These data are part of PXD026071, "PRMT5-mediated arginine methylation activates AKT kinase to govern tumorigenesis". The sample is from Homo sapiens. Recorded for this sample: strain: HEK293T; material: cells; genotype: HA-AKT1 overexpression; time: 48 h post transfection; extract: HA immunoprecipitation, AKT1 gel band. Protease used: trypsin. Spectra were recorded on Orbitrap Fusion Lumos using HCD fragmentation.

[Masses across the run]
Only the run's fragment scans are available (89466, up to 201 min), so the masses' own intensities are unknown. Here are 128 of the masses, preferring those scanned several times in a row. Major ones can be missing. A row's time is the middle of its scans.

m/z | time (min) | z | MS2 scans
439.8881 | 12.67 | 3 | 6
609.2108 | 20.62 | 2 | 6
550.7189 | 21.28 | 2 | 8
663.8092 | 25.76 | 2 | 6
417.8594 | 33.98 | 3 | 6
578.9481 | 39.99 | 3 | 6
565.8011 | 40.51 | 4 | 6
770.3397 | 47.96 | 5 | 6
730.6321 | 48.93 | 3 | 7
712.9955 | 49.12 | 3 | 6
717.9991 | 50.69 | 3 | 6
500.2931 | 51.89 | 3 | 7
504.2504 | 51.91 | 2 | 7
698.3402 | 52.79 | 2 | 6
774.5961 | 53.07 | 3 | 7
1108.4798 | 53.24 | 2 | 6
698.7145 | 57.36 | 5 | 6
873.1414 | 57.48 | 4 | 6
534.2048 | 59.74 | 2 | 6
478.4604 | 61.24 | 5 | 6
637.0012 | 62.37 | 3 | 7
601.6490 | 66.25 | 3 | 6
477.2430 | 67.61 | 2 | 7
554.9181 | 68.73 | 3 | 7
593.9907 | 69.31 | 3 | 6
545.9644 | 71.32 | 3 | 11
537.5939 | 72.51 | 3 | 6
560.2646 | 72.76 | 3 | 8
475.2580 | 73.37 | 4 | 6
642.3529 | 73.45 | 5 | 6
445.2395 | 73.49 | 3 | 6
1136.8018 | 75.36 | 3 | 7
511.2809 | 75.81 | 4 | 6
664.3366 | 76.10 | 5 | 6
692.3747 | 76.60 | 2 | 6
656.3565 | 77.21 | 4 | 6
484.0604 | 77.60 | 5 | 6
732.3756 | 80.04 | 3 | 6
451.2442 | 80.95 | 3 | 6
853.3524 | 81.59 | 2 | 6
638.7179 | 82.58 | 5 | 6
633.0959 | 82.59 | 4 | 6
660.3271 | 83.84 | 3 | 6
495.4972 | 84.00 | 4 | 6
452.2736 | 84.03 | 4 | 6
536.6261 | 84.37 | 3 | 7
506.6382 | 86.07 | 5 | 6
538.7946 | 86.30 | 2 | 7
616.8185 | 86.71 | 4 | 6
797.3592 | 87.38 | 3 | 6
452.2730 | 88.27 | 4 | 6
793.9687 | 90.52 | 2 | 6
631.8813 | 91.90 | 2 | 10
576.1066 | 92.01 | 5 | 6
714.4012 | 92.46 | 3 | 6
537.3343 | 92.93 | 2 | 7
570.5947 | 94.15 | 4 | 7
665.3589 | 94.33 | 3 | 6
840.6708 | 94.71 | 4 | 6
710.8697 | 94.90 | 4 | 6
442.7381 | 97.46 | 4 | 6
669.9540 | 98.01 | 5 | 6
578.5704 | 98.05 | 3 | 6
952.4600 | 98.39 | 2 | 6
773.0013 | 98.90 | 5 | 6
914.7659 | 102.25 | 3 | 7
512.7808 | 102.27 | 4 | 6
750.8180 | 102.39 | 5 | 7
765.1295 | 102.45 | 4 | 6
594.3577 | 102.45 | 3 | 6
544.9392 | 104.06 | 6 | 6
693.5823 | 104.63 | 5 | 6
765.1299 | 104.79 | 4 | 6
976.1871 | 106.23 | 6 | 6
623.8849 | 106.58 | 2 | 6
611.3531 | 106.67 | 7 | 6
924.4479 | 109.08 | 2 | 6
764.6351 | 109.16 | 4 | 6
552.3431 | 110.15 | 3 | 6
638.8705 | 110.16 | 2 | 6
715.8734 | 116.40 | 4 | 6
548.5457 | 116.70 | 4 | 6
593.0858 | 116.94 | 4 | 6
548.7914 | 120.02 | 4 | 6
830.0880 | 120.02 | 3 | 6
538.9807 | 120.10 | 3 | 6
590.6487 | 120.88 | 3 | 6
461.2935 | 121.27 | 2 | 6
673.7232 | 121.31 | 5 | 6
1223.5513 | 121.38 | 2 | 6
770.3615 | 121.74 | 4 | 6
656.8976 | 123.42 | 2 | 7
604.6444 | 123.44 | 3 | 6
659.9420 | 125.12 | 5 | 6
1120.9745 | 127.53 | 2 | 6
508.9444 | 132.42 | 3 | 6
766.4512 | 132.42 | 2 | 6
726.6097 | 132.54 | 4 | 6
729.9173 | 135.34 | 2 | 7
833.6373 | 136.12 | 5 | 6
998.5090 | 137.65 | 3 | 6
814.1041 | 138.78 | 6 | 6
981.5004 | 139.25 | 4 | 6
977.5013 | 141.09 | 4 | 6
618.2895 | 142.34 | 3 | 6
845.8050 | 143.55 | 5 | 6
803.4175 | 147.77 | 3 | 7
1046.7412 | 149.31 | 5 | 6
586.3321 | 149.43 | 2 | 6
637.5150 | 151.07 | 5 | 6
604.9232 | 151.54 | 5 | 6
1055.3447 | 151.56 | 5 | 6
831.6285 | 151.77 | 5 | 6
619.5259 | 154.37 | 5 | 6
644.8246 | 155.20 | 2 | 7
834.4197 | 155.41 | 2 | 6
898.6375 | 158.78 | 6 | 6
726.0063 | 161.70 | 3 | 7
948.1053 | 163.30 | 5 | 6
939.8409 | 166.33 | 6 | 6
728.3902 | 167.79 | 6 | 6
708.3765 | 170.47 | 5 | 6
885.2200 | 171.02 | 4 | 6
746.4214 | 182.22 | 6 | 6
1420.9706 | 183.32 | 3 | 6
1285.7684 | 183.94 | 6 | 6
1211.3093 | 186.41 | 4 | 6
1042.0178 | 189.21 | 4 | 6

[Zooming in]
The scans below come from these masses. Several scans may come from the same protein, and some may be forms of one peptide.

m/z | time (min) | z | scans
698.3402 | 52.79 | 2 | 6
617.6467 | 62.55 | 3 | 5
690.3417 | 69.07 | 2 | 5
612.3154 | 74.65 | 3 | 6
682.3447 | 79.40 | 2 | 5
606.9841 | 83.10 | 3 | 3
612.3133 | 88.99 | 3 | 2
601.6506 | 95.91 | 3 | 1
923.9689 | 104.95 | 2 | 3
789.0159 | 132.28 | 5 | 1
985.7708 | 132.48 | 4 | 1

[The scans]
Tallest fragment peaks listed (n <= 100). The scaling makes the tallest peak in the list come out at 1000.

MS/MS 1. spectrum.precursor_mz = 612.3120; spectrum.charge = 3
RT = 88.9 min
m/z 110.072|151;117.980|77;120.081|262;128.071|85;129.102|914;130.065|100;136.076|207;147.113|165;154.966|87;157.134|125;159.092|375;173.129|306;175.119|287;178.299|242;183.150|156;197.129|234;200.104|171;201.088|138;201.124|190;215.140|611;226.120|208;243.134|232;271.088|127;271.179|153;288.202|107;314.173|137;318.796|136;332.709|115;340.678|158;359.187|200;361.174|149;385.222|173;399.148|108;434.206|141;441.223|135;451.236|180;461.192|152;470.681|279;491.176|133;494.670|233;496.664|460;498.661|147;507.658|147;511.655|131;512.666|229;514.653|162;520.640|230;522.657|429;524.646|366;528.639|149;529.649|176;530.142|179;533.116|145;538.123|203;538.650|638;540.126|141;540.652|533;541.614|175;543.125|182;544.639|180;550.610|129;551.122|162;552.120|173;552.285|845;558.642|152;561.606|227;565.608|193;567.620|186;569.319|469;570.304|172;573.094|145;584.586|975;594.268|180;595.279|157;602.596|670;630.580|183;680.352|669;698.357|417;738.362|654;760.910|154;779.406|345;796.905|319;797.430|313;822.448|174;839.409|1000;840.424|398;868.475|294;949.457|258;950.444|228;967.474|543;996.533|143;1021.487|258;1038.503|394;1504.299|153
Best match: ELGRNQVAQTWTM[+31.9898]LR (0.90)
What each peak is:
839.409,y6
552.285,y4
680.352,b6-H2O
738.362,y5
215.140,a2
967.474,y7
698.357,b6
1038.503,y8
159.092,Imm-W
779.406,b7-H2O
796.905,y13²⁺
797.430,b7
868.475,b8
175.119,y1
949.457,y7-H2O
1021.487,y8-NH3
243.134,b2
950.444,y7-NH3
226.120,y3²⁺
451.236,y3
570.304,b5
340.678,b6-H2O²⁺
271.179,y2-NH3
361.174,y5-NH3²⁺
996.533,b9
434.206,y3-NH3
288.202,y2

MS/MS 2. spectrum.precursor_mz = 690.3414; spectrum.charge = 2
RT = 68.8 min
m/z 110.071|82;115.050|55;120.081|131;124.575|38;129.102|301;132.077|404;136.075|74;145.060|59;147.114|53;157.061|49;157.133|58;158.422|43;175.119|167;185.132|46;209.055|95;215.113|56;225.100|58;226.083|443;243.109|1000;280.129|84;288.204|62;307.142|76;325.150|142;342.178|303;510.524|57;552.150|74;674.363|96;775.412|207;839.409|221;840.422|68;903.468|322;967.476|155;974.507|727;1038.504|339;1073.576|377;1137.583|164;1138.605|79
Best match: NQVAQTW[+31.9898]TMLR (0.45); else NQVAQTWTM[+31.9898]LR (0.40); else another sequence or form (0.15)
What each peak is for the leading candidate:
243.109,b2
226.083,b2-NH3
1038.504,y8
342.178,b3
839.409,y6
175.119,y1
1137.583,y9
967.476,y7
325.150,b3-NH3
288.204,y2
225.100,b2-H2O
215.113,a2

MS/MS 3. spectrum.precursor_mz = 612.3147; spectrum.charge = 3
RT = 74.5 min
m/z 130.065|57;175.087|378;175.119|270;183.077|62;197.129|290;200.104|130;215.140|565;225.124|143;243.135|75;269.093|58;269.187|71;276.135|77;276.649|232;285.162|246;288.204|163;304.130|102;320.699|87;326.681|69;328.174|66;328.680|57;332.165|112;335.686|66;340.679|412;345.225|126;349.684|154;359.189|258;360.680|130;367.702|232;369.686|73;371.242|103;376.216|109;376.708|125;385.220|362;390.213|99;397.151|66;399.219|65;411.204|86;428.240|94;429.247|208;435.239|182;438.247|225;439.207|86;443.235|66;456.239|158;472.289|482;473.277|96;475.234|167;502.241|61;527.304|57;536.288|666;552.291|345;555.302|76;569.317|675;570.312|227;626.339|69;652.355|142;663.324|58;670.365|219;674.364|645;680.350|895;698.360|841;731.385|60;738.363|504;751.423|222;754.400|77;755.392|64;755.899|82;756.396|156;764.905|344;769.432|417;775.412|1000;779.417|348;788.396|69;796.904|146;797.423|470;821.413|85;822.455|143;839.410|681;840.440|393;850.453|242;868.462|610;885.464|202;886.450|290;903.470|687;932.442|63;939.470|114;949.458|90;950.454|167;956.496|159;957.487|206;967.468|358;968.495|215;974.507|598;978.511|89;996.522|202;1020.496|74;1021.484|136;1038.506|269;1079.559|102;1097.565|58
Same precursor as scan 1, but 14 min earlier. A modification may sit on another residue here, which would move the fragments between the two sites. Recurring here: that scan's b9, y1, y2, y5, y6, y7, y8 and y13²⁺.
Best match: ELGRNQVAQTW[+15.9949]TM[+15.9949]LR (0.90)
What each peak is:
775.412,y6-CH4SO
680.350,b6-H2O
698.360,b6
903.470,y7-CH4SO
839.410,y6
536.288,y4
674.364,y5-CH4SO
868.462,b8
974.507,y8-CH4SO
215.140,a2
738.363,y5
472.289,y4-CH4SO
797.423,b7
769.432,a7
340.679,b6-H2O²⁺
967.468,y7
779.417,b7-H2O
552.291,b5-H2O
764.905,y13-CH4SO²⁺
175.119,y1
1038.506,y8
850.453,b8-H2O
276.649,b5-H2O²⁺
438.247,b4-H2O
670.365,a6
996.522,b9
435.239,y3
475.234,y7-H2O²⁺
288.204,y2
349.684,b6²⁺
796.904,y13²⁺
225.124,b2-H2O
1021.484,y8-NH3
360.680,y5-H2O²⁺
200.104,int(AQ)
371.242,y3-CH4SO
1079.559,b10-H2O
304.130,int(TW[+15.9949])
390.213,b7-H2O²⁺
949.458,y7-H2O
978.511,b9-H2O
411.204,y6-H2O²⁺
276.135,int(TW[+15.9949]-CO)
243.135,b2
1020.496,y8-H2O
369.686,y5²⁺
788.396,y13-NH3²⁺
328.174,int(GRN)
399.219,b7²⁺
1097.565,b10

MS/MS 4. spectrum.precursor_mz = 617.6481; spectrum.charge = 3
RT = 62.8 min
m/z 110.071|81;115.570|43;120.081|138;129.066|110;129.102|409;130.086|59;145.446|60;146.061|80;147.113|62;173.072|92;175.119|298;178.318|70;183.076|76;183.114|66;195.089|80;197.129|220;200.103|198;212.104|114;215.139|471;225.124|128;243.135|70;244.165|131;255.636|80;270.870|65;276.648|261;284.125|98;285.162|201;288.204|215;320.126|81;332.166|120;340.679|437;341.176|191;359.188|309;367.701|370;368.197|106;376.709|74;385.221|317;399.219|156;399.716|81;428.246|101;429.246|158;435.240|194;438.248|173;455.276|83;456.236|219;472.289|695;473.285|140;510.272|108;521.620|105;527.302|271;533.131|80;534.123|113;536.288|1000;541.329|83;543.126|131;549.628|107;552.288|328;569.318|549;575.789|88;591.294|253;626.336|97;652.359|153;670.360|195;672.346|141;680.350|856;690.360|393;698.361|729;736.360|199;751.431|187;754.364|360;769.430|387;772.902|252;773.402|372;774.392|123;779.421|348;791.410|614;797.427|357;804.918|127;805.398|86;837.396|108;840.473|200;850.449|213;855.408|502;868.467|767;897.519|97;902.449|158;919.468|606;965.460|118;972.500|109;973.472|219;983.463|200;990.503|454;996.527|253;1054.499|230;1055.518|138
Against scan 3, this peptide measures about 16.00 Da heavier. Recurring here: that scan's b7, b7²⁺, b8, b9, y1, y2, y3 and y4. Shifted by that mass: that scan's y5 to 754.364, y6 to 855.408, y7 to 983.463, y8 to 1054.499.
Best match: ELGRNQVAQTW[+31.9898]TM[+15.9949]LR (0.90)
What each peak is:
536.288,y4
680.350,b6-H2O
868.467,b8
698.361,b6
472.289,y4-CH4SO
791.410,y6-CH4SO
919.468,y7-CH4SO
855.408,y6
215.139,a2
990.503,y8-CH4SO
340.679,b6-H2O²⁺
690.360,y5-CH4SO
769.430,a7
754.364,y5
797.427,b7
779.421,b7-H2O
552.288,b5-H2O
175.119,y1
276.648,b5-H2O²⁺
996.527,b9
1054.499,y8
456.236,int(GRNQ)
288.204,y2
850.449,b8-H2O
840.473,a8
983.463,y7
200.103,int(AQ)
435.240,y3
438.248,b4-H2O
399.219,b7²⁺
225.124,b2-H2O
965.460,y7-H2O
837.396,y6-H2O
320.126,int(TW[+31.9898])
243.135,b2

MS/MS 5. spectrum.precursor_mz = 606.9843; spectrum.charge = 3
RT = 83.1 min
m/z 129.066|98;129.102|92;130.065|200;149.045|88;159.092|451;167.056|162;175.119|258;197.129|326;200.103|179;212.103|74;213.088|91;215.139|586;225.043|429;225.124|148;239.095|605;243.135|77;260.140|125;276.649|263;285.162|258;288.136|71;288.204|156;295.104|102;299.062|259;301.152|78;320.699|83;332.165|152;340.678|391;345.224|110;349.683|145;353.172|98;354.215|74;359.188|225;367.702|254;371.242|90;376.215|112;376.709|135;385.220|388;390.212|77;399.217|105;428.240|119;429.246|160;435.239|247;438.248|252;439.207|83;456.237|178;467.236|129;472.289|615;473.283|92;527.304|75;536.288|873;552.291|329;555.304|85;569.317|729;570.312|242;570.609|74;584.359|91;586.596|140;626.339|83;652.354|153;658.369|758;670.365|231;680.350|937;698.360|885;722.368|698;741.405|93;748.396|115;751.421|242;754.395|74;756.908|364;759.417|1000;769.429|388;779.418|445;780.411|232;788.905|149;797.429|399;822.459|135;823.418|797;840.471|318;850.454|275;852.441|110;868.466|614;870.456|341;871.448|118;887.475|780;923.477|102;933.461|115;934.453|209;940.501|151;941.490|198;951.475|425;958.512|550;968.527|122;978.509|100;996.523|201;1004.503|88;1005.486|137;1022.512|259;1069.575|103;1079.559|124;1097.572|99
Against scan 3, this peptide measures about 15.99 Da lighter. The peaks in common include that scan's b7²⁺, b8, b9, b10, y1, y2, y3 and y4. Shifted by that mass, divided by the ion's charge: that scan's y5 to 722.368, y6 to 823.418, y7 to 951.475, y8 to 1022.512, y13²⁺ to 788.905.
Best match: ELGRNQVAQTWTM[+15.9949]LR (0.99)
What each peak is:
759.417,y6-CH4SO
680.350,b6-H2O
698.360,b6
536.288,y4
823.418,y6
887.475,y7-CH4SO
658.369,y5-CH4SO
722.368,y5
472.289,y4-CH4SO
868.466,b8
215.139,a2
958.512,y8-CH4SO
159.092,Imm-W
779.418,b7-H2O
951.475,y7
797.429,b7
340.678,b6-H2O²⁺
769.429,a7
756.908,y13-CH4SO²⁺
552.291,b5-H2O
840.471,a8
850.454,b8-H2O
276.649,b5-H2O²⁺
1022.512,y8
175.119,y1
438.248,b4-H2O
435.239,y3
670.365,a6
934.453,y7-NH3
996.523,b9
200.103,int(AQ)
288.204,y2
788.905,y13²⁺
225.124,b2-H2O
349.683,b6²⁺
1005.486,y8-NH3
467.236,y7-H2O²⁺
260.140,int(TW-CO)
1079.559,b10-H2O
968.527,a9
933.461,y7-H2O
399.217,b7²⁺
1069.575,a10
978.509,b9-H2O
1097.572,b10
353.172,y5-NH3²⁺
371.242,y3-CH4SO
1004.503,y8-H2O
301.152,int(AQT)
390.212,b7-H2O²⁺
243.135,b2
288.136,int(TW)

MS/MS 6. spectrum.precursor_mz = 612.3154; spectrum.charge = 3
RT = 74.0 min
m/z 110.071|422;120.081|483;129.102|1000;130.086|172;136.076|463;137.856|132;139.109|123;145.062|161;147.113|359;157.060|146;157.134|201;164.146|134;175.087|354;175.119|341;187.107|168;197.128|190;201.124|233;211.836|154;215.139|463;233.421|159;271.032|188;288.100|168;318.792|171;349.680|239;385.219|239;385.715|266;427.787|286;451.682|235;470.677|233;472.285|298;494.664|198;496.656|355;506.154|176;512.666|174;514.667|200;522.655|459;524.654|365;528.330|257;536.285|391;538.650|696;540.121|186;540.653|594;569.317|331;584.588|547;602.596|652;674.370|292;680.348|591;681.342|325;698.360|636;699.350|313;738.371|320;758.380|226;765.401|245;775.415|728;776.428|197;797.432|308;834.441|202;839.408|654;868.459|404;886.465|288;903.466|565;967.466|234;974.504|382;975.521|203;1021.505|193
Same precursor as scan 3. Recurring here: that scan's b6²⁺, b7, b8, y1, y4, y5, y6 and y7.
Best match: ELGRNQVAQTW[+15.9949]TM[+15.9949]LR (0.90)
What each peak is:
775.415,y6-CH4SO
839.408,y6
698.360,b6
680.348,b6-H2O
903.466,y7-CH4SO
215.139,a2
868.459,b8
536.285,y4
974.504,y8-CH4SO
175.119,y1
681.342,b6-NH3
738.371,y5
797.432,b7
472.285,y4-CH4SO
349.680,b6²⁺
967.466,y7

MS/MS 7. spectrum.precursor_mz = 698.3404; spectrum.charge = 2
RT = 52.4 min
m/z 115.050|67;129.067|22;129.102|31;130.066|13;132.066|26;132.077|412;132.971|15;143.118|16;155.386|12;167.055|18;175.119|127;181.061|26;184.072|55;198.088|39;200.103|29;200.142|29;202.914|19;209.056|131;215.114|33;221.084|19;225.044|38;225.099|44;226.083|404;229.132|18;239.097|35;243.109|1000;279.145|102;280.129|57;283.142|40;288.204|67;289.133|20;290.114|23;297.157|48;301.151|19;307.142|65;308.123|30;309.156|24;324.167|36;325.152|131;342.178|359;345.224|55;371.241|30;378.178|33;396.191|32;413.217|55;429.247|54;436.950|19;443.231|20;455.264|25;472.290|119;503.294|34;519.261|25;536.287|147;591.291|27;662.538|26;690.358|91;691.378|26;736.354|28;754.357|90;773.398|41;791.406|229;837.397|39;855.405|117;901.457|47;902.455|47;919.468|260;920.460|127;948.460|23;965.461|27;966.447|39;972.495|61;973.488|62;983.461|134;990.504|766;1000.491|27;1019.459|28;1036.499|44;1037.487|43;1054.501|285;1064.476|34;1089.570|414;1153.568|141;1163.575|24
Relative to scan 4, the neutral mass is about 455.26 Da lighter. The peaks in common include that scan's y1, y2, y4, y5, y6, y7 and y8. Moved by the same mass: scan 4's b6 to 243.109 (b2 here), b7 to 342.178 (b3 here), b8 to 413.217 (b4 here).
Best match: NQVAQTW[+31.9898]TM[+15.9949]LR (0.90)
What each peak is:
243.109,b2
990.504,y8-CH4SO
1089.570,y9-CH4SO
226.083,b2-NH3
342.178,b3
1054.501,y8
919.468,y7-CH4SO
791.406,y6-CH4SO
536.287,y4
1153.568,y9
983.461,y7
325.152,b3-NH3
175.119,y1
472.290,y4-CH4SO
855.405,y6
690.358,y5-CH4SO
754.357,y5
288.204,y2
413.217,b4
225.099,b2-H2O
1036.499,y8-H2O
283.142,int(AQT-H2O)
837.397,y6-H2O
324.167,b3-H2O
215.114,a2
396.191,b4-NH3
371.241,y3-CH4SO
200.103,int(AQ)
965.461,y7-H2O
519.261,y4-NH3
301.151,int(AQT)

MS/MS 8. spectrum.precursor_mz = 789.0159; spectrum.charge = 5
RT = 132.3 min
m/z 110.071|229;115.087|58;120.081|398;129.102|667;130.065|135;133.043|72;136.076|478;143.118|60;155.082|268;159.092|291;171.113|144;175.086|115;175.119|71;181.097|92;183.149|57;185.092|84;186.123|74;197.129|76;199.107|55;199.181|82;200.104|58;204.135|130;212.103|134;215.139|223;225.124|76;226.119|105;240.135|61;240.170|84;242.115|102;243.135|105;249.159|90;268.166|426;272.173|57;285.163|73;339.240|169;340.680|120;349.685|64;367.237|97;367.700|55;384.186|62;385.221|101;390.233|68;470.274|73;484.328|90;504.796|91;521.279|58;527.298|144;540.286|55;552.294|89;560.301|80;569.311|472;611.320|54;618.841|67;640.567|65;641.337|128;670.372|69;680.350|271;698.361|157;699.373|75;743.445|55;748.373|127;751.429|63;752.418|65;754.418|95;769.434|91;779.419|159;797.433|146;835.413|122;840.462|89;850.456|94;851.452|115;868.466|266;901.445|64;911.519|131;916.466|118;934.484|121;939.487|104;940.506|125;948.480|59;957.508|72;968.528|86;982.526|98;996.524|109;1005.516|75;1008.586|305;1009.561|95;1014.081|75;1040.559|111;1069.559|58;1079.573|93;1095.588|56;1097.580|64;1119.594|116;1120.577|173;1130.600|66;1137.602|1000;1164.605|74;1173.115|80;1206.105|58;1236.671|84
Best match: ELGRNQVAQTWTM[+15.9949]LRIIYC[+57.0215]SPGLVPTANLNHSVGK selected as M+1 (0.70); else ELGRNQVAQTW[+15.9949]TMLRIIYC[+57.0215]SPGLVPTANLNHSVGK selected as M+1 (0.30)
What each peak is for the leading candidate:
1137.602,y11
129.102,y1-H2O
136.076,Imm-Y
569.311,y11²⁺
268.166,int(PGL)
159.092,Imm-W
680.350,b6-H2O
155.082,int(PG)
868.466,b8
110.071,Imm-H
215.139,a2
1120.577,y11-NH3
779.419,b7-H2O
698.361,b6
797.433,b7
171.113,int(LG)
527.298,y5
204.135,y2
641.337,y6
340.680,b6-H2O²⁺
1119.594,y11-H2O
851.452,b8-NH3
1040.559,y10
996.524,b9
243.135,b2
242.115,int(SPG)
367.237,int(PGLV)
754.418,y7
850.456,b8-H2O
1079.573,b10-H2O
181.097,int(PT-H2O)
769.434,a7
552.294,b5-H2O
968.528,a9
1236.671,y12
185.092,int(SP)
560.301,y11-H2O²⁺
225.124,b2-H2O
197.129,int(VP)
186.123,y2-H2O
133.043,Imm-C(cam)
957.508,b16²⁺
390.233,y4
618.841,y12²⁺
752.418,y15²⁺
349.685,b6²⁺
1097.580,b10
384.186,int(PTAN)
143.118,int(LG-CO)
200.104,int(AQ)
1095.588,b18²⁺
540.286,b10-H2O²⁺
199.107,int(PT)
611.320,int(PTANLN)

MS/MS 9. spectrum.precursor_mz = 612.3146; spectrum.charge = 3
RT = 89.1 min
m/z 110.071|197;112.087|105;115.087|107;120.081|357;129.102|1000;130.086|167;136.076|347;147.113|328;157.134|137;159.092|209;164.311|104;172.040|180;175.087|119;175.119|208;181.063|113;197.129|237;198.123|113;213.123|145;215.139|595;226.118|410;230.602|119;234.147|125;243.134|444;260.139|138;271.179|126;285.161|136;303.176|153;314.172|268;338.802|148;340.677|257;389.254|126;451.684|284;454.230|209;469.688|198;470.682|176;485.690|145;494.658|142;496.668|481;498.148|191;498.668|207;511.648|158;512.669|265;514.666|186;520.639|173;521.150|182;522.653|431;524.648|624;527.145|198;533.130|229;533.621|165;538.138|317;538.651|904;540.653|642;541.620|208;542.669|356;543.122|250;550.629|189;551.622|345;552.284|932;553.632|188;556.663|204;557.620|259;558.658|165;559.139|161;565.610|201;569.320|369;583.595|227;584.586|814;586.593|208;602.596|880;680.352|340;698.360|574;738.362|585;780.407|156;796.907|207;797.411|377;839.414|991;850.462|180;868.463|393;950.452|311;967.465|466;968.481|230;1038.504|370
Same precursor as scan 1 and at about the same time. Shared peaks include scan 1's y1, y3²⁺, y4, y5, y6, y7, y8 and y13²⁺.
Best match: ELGRNQVAQTWTM[+31.9898]LR (0.85); else another sequence or form (0.15)
What each peak is:
839.414,y6
552.284,y4
215.139,a2
738.362,y5
698.360,b6
967.465,y7
243.134,b2
226.118,y3²⁺
868.463,b8
797.411,y13²⁺+i
1038.504,y8
680.352,b6-H2O
950.452,y7-NH3
340.677,b6-H2O²⁺
159.092,Imm-W
175.119,y1
796.907,y13²⁺
850.462,b8-H2O
780.407,b7-NH3
271.179,y2-NH3
112.087,Imm-R-NH3

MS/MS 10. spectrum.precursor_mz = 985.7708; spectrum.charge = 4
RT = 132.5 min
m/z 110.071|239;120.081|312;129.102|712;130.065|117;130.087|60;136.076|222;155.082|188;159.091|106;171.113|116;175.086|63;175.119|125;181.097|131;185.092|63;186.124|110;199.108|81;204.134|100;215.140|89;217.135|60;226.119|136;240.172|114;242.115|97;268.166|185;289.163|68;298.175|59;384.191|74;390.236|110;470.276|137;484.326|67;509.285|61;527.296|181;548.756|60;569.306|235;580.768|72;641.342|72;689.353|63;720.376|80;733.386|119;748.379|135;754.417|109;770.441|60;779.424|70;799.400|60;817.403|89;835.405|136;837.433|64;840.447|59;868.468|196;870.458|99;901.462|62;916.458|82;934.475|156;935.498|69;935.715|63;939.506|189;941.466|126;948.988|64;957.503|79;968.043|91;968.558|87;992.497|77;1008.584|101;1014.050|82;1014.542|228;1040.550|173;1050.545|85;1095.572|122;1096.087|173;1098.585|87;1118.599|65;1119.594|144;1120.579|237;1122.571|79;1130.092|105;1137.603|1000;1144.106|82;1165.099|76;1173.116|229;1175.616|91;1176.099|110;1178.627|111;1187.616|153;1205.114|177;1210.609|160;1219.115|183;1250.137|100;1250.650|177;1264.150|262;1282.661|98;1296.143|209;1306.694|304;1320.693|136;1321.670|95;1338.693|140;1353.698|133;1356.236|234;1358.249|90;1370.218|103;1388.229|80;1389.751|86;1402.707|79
Best match: ELGRNQVAQTWTM[+15.9949]LRIIYC[+57.0215]SPGLVPTANLNHSVGK (0.90)
What each peak is:
1137.603,y11
129.102,y1-H2O
110.071,Imm-H
1120.579,y11-NH3
569.306,y11²⁺
136.076,Imm-Y
1296.143,b22²⁺
868.468,b8
939.506,y9
268.166,int(PGL)
1219.115,b20²⁺
527.296,y5
1040.550,y10
1210.609,b20-NH3²⁺
1119.594,y11-H2O
1320.693,y24-NH3²⁺
1095.572,b18²⁺
186.124,y2-H2O
390.236,y4
754.417,y7
159.091,Imm-W
204.134,y2
242.115,int(SPG)
1175.616,b19²⁺
215.140,a2
1389.751,y14-NH3
1014.050,b17²⁺
957.503,b16²⁺
384.191,int(PTAN)
641.342,y6
779.424,b7-H2O
948.988,b16-NH3²⁺
509.285,y5-H2O
130.087,y1-NH3
298.175,int(VPT)

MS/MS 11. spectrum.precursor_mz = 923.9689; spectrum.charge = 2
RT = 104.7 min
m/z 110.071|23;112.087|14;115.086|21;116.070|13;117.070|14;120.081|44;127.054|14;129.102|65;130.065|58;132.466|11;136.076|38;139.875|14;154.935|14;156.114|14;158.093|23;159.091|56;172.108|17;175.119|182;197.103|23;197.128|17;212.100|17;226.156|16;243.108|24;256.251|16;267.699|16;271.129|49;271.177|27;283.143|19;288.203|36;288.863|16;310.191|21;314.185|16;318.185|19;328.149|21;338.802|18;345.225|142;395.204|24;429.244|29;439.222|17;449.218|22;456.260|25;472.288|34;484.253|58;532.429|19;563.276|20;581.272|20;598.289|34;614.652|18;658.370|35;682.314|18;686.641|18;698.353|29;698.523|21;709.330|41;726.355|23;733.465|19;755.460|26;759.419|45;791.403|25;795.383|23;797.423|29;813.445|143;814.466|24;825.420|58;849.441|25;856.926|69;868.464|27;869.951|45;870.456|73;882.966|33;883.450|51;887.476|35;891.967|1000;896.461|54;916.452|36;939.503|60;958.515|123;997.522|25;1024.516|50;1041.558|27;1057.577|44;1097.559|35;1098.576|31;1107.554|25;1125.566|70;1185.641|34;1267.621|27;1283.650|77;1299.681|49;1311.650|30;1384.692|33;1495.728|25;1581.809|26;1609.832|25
Relative to scan 5, this peptide measures about 27.99 Da heavier. Shared peaks include that scan's y1 and y2. Moved by the same mass: that scan's b2 to 271.129, b6 to 726.355, b7 to 825.420, b8 to 896.461, b9 to 1024.516.
Best match: [+27.9949]-ELGRNQVAQTWTM[+15.9949]LR (0.65); else [+27.9949]-ELGRNQVAQTW[+15.9949]TMLR (0.05); else another sequence or form (0.30)
What each peak is for the leading candidate:
891.967,prec-CH4SO²⁺
175.119,y1
958.515,y8-CH4SO
1283.650,a11
1125.566,b10
825.420,b7
484.253,b4
159.091,Imm-W
896.461,b8
1024.516,b9
1299.681,y11-CH4SO
271.129,b2
759.419,y6-CH4SO
1057.577,y9-CH4SO
709.330,b6-NH3
288.203,y2
658.370,y5-CH4SO
887.476,y7-CH4SO
598.289,b5
1185.641,y10-CH4SO
472.288,y4-CH4SO
1311.650,b11
698.353,a6
797.423,a7
271.177,y2-NH3
868.464,a8
456.260,a4
1107.554,b10-H2O
1495.728,b13-CH4SO
158.093,y1-NH3
726.355,b6
328.149,b3
581.272,b5-NH3
563.276,b10²⁺
112.087,Imm-R-NH3

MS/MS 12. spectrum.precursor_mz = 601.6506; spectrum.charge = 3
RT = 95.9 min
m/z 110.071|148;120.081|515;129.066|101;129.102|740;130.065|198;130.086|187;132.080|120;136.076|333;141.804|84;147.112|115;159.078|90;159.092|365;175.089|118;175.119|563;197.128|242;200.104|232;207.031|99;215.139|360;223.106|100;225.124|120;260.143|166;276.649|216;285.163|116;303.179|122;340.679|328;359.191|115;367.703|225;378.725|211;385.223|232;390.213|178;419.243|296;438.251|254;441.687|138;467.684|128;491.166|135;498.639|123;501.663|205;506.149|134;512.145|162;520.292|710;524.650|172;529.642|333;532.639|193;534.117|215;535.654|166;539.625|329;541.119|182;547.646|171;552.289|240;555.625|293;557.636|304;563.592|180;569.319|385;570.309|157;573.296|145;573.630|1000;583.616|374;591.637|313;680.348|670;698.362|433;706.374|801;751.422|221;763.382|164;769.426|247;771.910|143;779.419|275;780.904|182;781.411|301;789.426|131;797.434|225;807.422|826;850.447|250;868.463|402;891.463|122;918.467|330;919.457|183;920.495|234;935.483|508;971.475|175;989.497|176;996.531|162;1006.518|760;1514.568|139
Against scan 5, the neutral mass is about 16.00 Da lighter. The peaks in common include scan 5's b6, b7, b8, b9 and y1. Shifted by that mass: that scan's y3 to 419.243, y4 to 520.292, y5 to 706.374, y6 to 807.422, y7 to 935.483.
Best match: ELGRNQVAQTWTMLR (0.99)
What each peak is:
807.422,y6
706.374,y5
1006.518,y8
520.292,y4
680.348,b6-H2O
175.119,y1
935.483,y7
698.362,b6
868.463,b8
159.092,Imm-W
215.139,a2
918.467,y7-NH3
340.679,b6-H2O²⁺
781.411,y13²⁺+i
419.243,y3
779.419,b7-H2O
438.251,b4-H2O
850.447,b8-H2O
552.289,b5-H2O
200.104,int(AQ)
797.434,b7
276.649,b5-H2O²⁺
780.904,y13²⁺
390.213,b7-H2O²⁺
989.497,y8-NH3
996.531,b9
570.309,b5
771.910,y13-H2O²⁺
225.124,b2-H2O

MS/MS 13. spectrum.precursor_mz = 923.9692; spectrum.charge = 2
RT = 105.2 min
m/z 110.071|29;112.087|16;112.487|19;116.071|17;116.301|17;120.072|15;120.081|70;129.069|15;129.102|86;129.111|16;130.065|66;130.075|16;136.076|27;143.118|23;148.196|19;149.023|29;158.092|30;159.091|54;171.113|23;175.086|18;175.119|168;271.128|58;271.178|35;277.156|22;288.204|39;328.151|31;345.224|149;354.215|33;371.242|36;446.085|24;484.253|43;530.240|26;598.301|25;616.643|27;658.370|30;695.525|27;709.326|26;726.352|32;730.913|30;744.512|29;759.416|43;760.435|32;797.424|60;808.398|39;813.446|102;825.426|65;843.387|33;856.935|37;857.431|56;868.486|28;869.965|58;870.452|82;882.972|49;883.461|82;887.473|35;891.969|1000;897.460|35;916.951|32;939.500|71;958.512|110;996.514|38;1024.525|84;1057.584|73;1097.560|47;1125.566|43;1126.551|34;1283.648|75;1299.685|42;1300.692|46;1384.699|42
Relative to scan 5, this peptide measures about 27.99 Da heavier. The peaks in common include that scan's y1 and y2. Moved by the same mass: that scan's b2 to 271.128, b6 to 726.352, b7 to 825.426, b9 to 1024.525, b10 to 1125.566.
Best match: [+27.9949]-ELGRNQVAQTWTM[+15.9949]LR (0.50); else [+27.9949]-ELGRNQVAQTW[+15.9949]TMLR (0.35); else another sequence or form (0.15)
What each peak is for the leading candidate:
891.969,prec-CH4SO²⁺
175.119,y1
958.512,y8-CH4SO
1024.525,b9
1057.584,y9-CH4SO
825.426,b7
797.424,a7
271.128,b2
159.091,Imm-W
1300.692,y11-CH4SO+i
759.416,y6-CH4SO
1125.566,b10
484.253,b4
1299.685,y11-CH4SO
808.398,b7-NH3
288.204,y2
371.242,y3-CH4SO
271.178,y2-NH3
887.473,y7-CH4SO
726.352,b6
328.151,b3
658.370,y5-CH4SO
158.092,y1-NH3
709.326,b6-NH3
598.301,b5
112.087,Imm-R-NH3

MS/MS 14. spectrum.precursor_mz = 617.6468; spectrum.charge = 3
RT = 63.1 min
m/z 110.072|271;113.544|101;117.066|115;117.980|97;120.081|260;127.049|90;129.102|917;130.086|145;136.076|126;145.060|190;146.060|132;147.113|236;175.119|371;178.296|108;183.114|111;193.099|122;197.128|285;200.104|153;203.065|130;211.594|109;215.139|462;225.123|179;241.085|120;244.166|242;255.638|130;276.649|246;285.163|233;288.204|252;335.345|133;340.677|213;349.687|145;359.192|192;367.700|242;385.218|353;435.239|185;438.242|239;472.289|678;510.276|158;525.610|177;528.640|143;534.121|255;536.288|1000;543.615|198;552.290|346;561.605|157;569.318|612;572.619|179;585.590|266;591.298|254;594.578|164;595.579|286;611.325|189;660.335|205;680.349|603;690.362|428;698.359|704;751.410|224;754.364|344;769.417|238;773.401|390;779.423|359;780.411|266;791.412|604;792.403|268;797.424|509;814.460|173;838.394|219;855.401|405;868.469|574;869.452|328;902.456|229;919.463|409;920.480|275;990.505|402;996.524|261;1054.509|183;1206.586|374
Same precursor as scan 4 and at about the same time. Recurring here: that scan's b9, y1, y2, y3, y4, y5, y6 and y8.
Best match: ELGRNQVAQTW[+31.9898]TM[+15.9949]LR (0.90)
What each peak is:
536.288,y4
698.359,b6
472.289,y4-CH4SO
680.349,b6-H2O
868.469,b8
797.424,b7
215.139,a2
690.362,y5-CH4SO
919.463,y7-CH4SO
855.401,y6
990.505,y8-CH4SO
175.119,y1
779.423,b7-H2O
552.290,b5-H2O
754.364,y5
780.411,b7-NH3
996.524,b9
288.204,y2
276.649,b5-H2O²⁺
438.242,b4-H2O
340.677,b6-H2O²⁺
435.239,y3
1054.509,y8
225.123,b2-H2O
349.687,b6²⁺

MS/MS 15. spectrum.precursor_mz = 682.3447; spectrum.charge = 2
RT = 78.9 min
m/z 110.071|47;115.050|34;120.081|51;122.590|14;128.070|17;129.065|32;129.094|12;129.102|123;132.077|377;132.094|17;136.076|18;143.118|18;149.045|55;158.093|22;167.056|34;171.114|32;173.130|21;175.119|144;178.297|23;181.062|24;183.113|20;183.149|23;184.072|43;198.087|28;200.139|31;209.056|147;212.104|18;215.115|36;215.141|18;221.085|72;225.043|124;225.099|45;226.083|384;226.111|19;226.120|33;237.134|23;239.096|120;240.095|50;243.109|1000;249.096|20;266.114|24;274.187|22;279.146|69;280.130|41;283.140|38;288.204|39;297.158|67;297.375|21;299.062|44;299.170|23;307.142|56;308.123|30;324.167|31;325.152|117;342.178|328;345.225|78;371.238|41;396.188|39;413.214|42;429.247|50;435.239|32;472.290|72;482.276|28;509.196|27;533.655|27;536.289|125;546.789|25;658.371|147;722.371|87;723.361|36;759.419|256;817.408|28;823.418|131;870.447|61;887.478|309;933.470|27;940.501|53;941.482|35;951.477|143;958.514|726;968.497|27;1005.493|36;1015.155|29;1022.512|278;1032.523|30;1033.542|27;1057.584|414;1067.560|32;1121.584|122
Against scan 7, this peptide measures about 31.99 Da lighter. Shared peaks include that scan's b2, b3, b4, y1, y2 and y4. Moved by the same mass: that scan's y5 to 722.371, y6 to 823.418, y7 to 951.477, y8 to 1022.512, y9 to 1121.584.
Best match: NQVAQTWTM[+15.9949]LR (0.99)
What each peak is:
243.109,b2
958.514,y8-CH4SO
1057.584,y9-CH4SO
226.083,b2-NH3
342.178,b3
887.478,y7-CH4SO
1022.512,y8
759.419,y6-CH4SO
658.371,y5-CH4SO
175.119,y1
951.477,y7
823.418,y6
536.289,y4
1121.584,y9
325.152,b3-NH3
722.371,y5
472.290,y4-CH4SO
225.099,b2-H2O
413.214,b4
371.238,y3-CH4SO
288.204,y2
396.188,b4-NH3
1005.493,y8-NH3
215.115,a2
171.114,int(VA)
435.239,y3
324.167,b3-H2O
933.470,y7-H2O
299.170,int(QVA)
158.093,y1-NH3
143.118,int(VA-CO)

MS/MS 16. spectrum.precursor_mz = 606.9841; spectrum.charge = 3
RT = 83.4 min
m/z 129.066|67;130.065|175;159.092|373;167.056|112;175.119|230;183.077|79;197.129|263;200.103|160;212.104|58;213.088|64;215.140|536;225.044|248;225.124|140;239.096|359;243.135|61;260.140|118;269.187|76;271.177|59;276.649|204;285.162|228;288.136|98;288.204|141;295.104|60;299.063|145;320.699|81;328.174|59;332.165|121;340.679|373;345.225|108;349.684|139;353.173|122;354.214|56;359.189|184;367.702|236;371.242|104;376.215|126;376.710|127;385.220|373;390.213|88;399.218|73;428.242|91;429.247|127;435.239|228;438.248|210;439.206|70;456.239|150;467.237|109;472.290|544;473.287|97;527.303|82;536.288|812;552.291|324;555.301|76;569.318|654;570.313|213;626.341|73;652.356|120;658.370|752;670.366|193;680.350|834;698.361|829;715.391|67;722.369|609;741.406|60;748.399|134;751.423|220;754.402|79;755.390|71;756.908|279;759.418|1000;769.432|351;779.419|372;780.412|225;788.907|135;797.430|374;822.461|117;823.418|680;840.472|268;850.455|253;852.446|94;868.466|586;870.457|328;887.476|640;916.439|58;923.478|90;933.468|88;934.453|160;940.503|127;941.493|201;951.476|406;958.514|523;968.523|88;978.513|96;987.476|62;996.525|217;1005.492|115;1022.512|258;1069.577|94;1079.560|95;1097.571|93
The same precursor as scan 5 and at about the same time. Recurring here: that scan's y2, y3, y4, y5, y6, y7, y8 and y13²⁺.
Best match: ELGRNQVAQTWTM[+15.9949]LR (0.99)
What each peak is:
759.418,y6-CH4SO
680.350,b6-H2O
698.361,b6
536.288,y4
658.370,y5-CH4SO
823.418,y6
887.476,y7-CH4SO
722.369,y5
868.466,b8
472.290,y4-CH4SO
215.140,a2
958.514,y8-CH4SO
951.476,y7
797.430,b7
159.092,Imm-W
340.679,b6-H2O²⁺
779.419,b7-H2O
769.432,a7
552.291,b5-H2O
756.908,y13-CH4SO²⁺
840.472,a8
1022.512,y8
850.455,b8-H2O
175.119,y1
435.239,y3
996.525,b9
438.248,b4-H2O
276.649,b5-H2O²⁺
670.366,a6
934.453,y7-NH3
200.103,int(AQ)
288.204,y2
225.124,b2-H2O
349.684,b6²⁺
788.907,y13²⁺
353.173,y5-NH3²⁺
260.140,int(TW-CO)
1005.492,y8-NH3
467.237,y7-H2O²⁺
371.242,y3-CH4SO
288.136,int(TW)
978.513,b9-H2O
1079.560,b10-H2O
1069.577,a10
1097.571,b10
390.213,b7-H2O²⁺
933.468,y7-H2O
399.218,b7²⁺
243.135,b2
328.174,int(GRN)
271.177,y2-NH3

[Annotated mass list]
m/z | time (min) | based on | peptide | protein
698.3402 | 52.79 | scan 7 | NQVAQTW[+31.9898]TM[+15.9949]LR | WDR24
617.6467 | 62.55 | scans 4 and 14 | ELGRNQVAQTW[+31.9898]TM[+15.9949]LR | WDR24
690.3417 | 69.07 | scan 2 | NQVAQTW[+31.9898]TMLR (site uncertain) | WDR24
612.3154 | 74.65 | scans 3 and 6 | ELGRNQVAQTW[+15.9949]TM[+15.9949]LR | WDR24
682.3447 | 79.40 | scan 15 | NQVAQTWTM[+15.9949]LR | WDR24
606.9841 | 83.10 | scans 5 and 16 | ELGRNQVAQTWTM[+15.9949]LR | WDR24
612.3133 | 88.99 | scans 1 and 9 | ELGRNQVAQTWTM[+31.9898]LR | WDR24
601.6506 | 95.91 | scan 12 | ELGRNQVAQTWTMLR | WDR24
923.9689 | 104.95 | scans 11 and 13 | [+27.9949]-ELGRNQVAQTWTM[+15.9949]LR (uncertain) | WDR24, if the peptide is right
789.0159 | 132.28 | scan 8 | ELGRNQVAQTWTM[+15.9949]LRIIYC[+57.0215]SPGLVPTANLNHSVGK selected as M+1 (site uncertain) | WDR24
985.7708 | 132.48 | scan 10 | ELGRNQVAQTWTM[+15.9949]LRIIYC[+57.0215]SPGLVPTANLNHSVGK | WDR24

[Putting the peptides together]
- Scans 1, 2, 3, 4, 5, 6, 7, 8, 9, 10, 12, 13, 14, 15 and 16: 3 peptides of GATOR2 complex protein WDR24 (WDR24, Q96S15). These scans cover residues 439-473 of its 790 residues. Scan 11 may belong here too.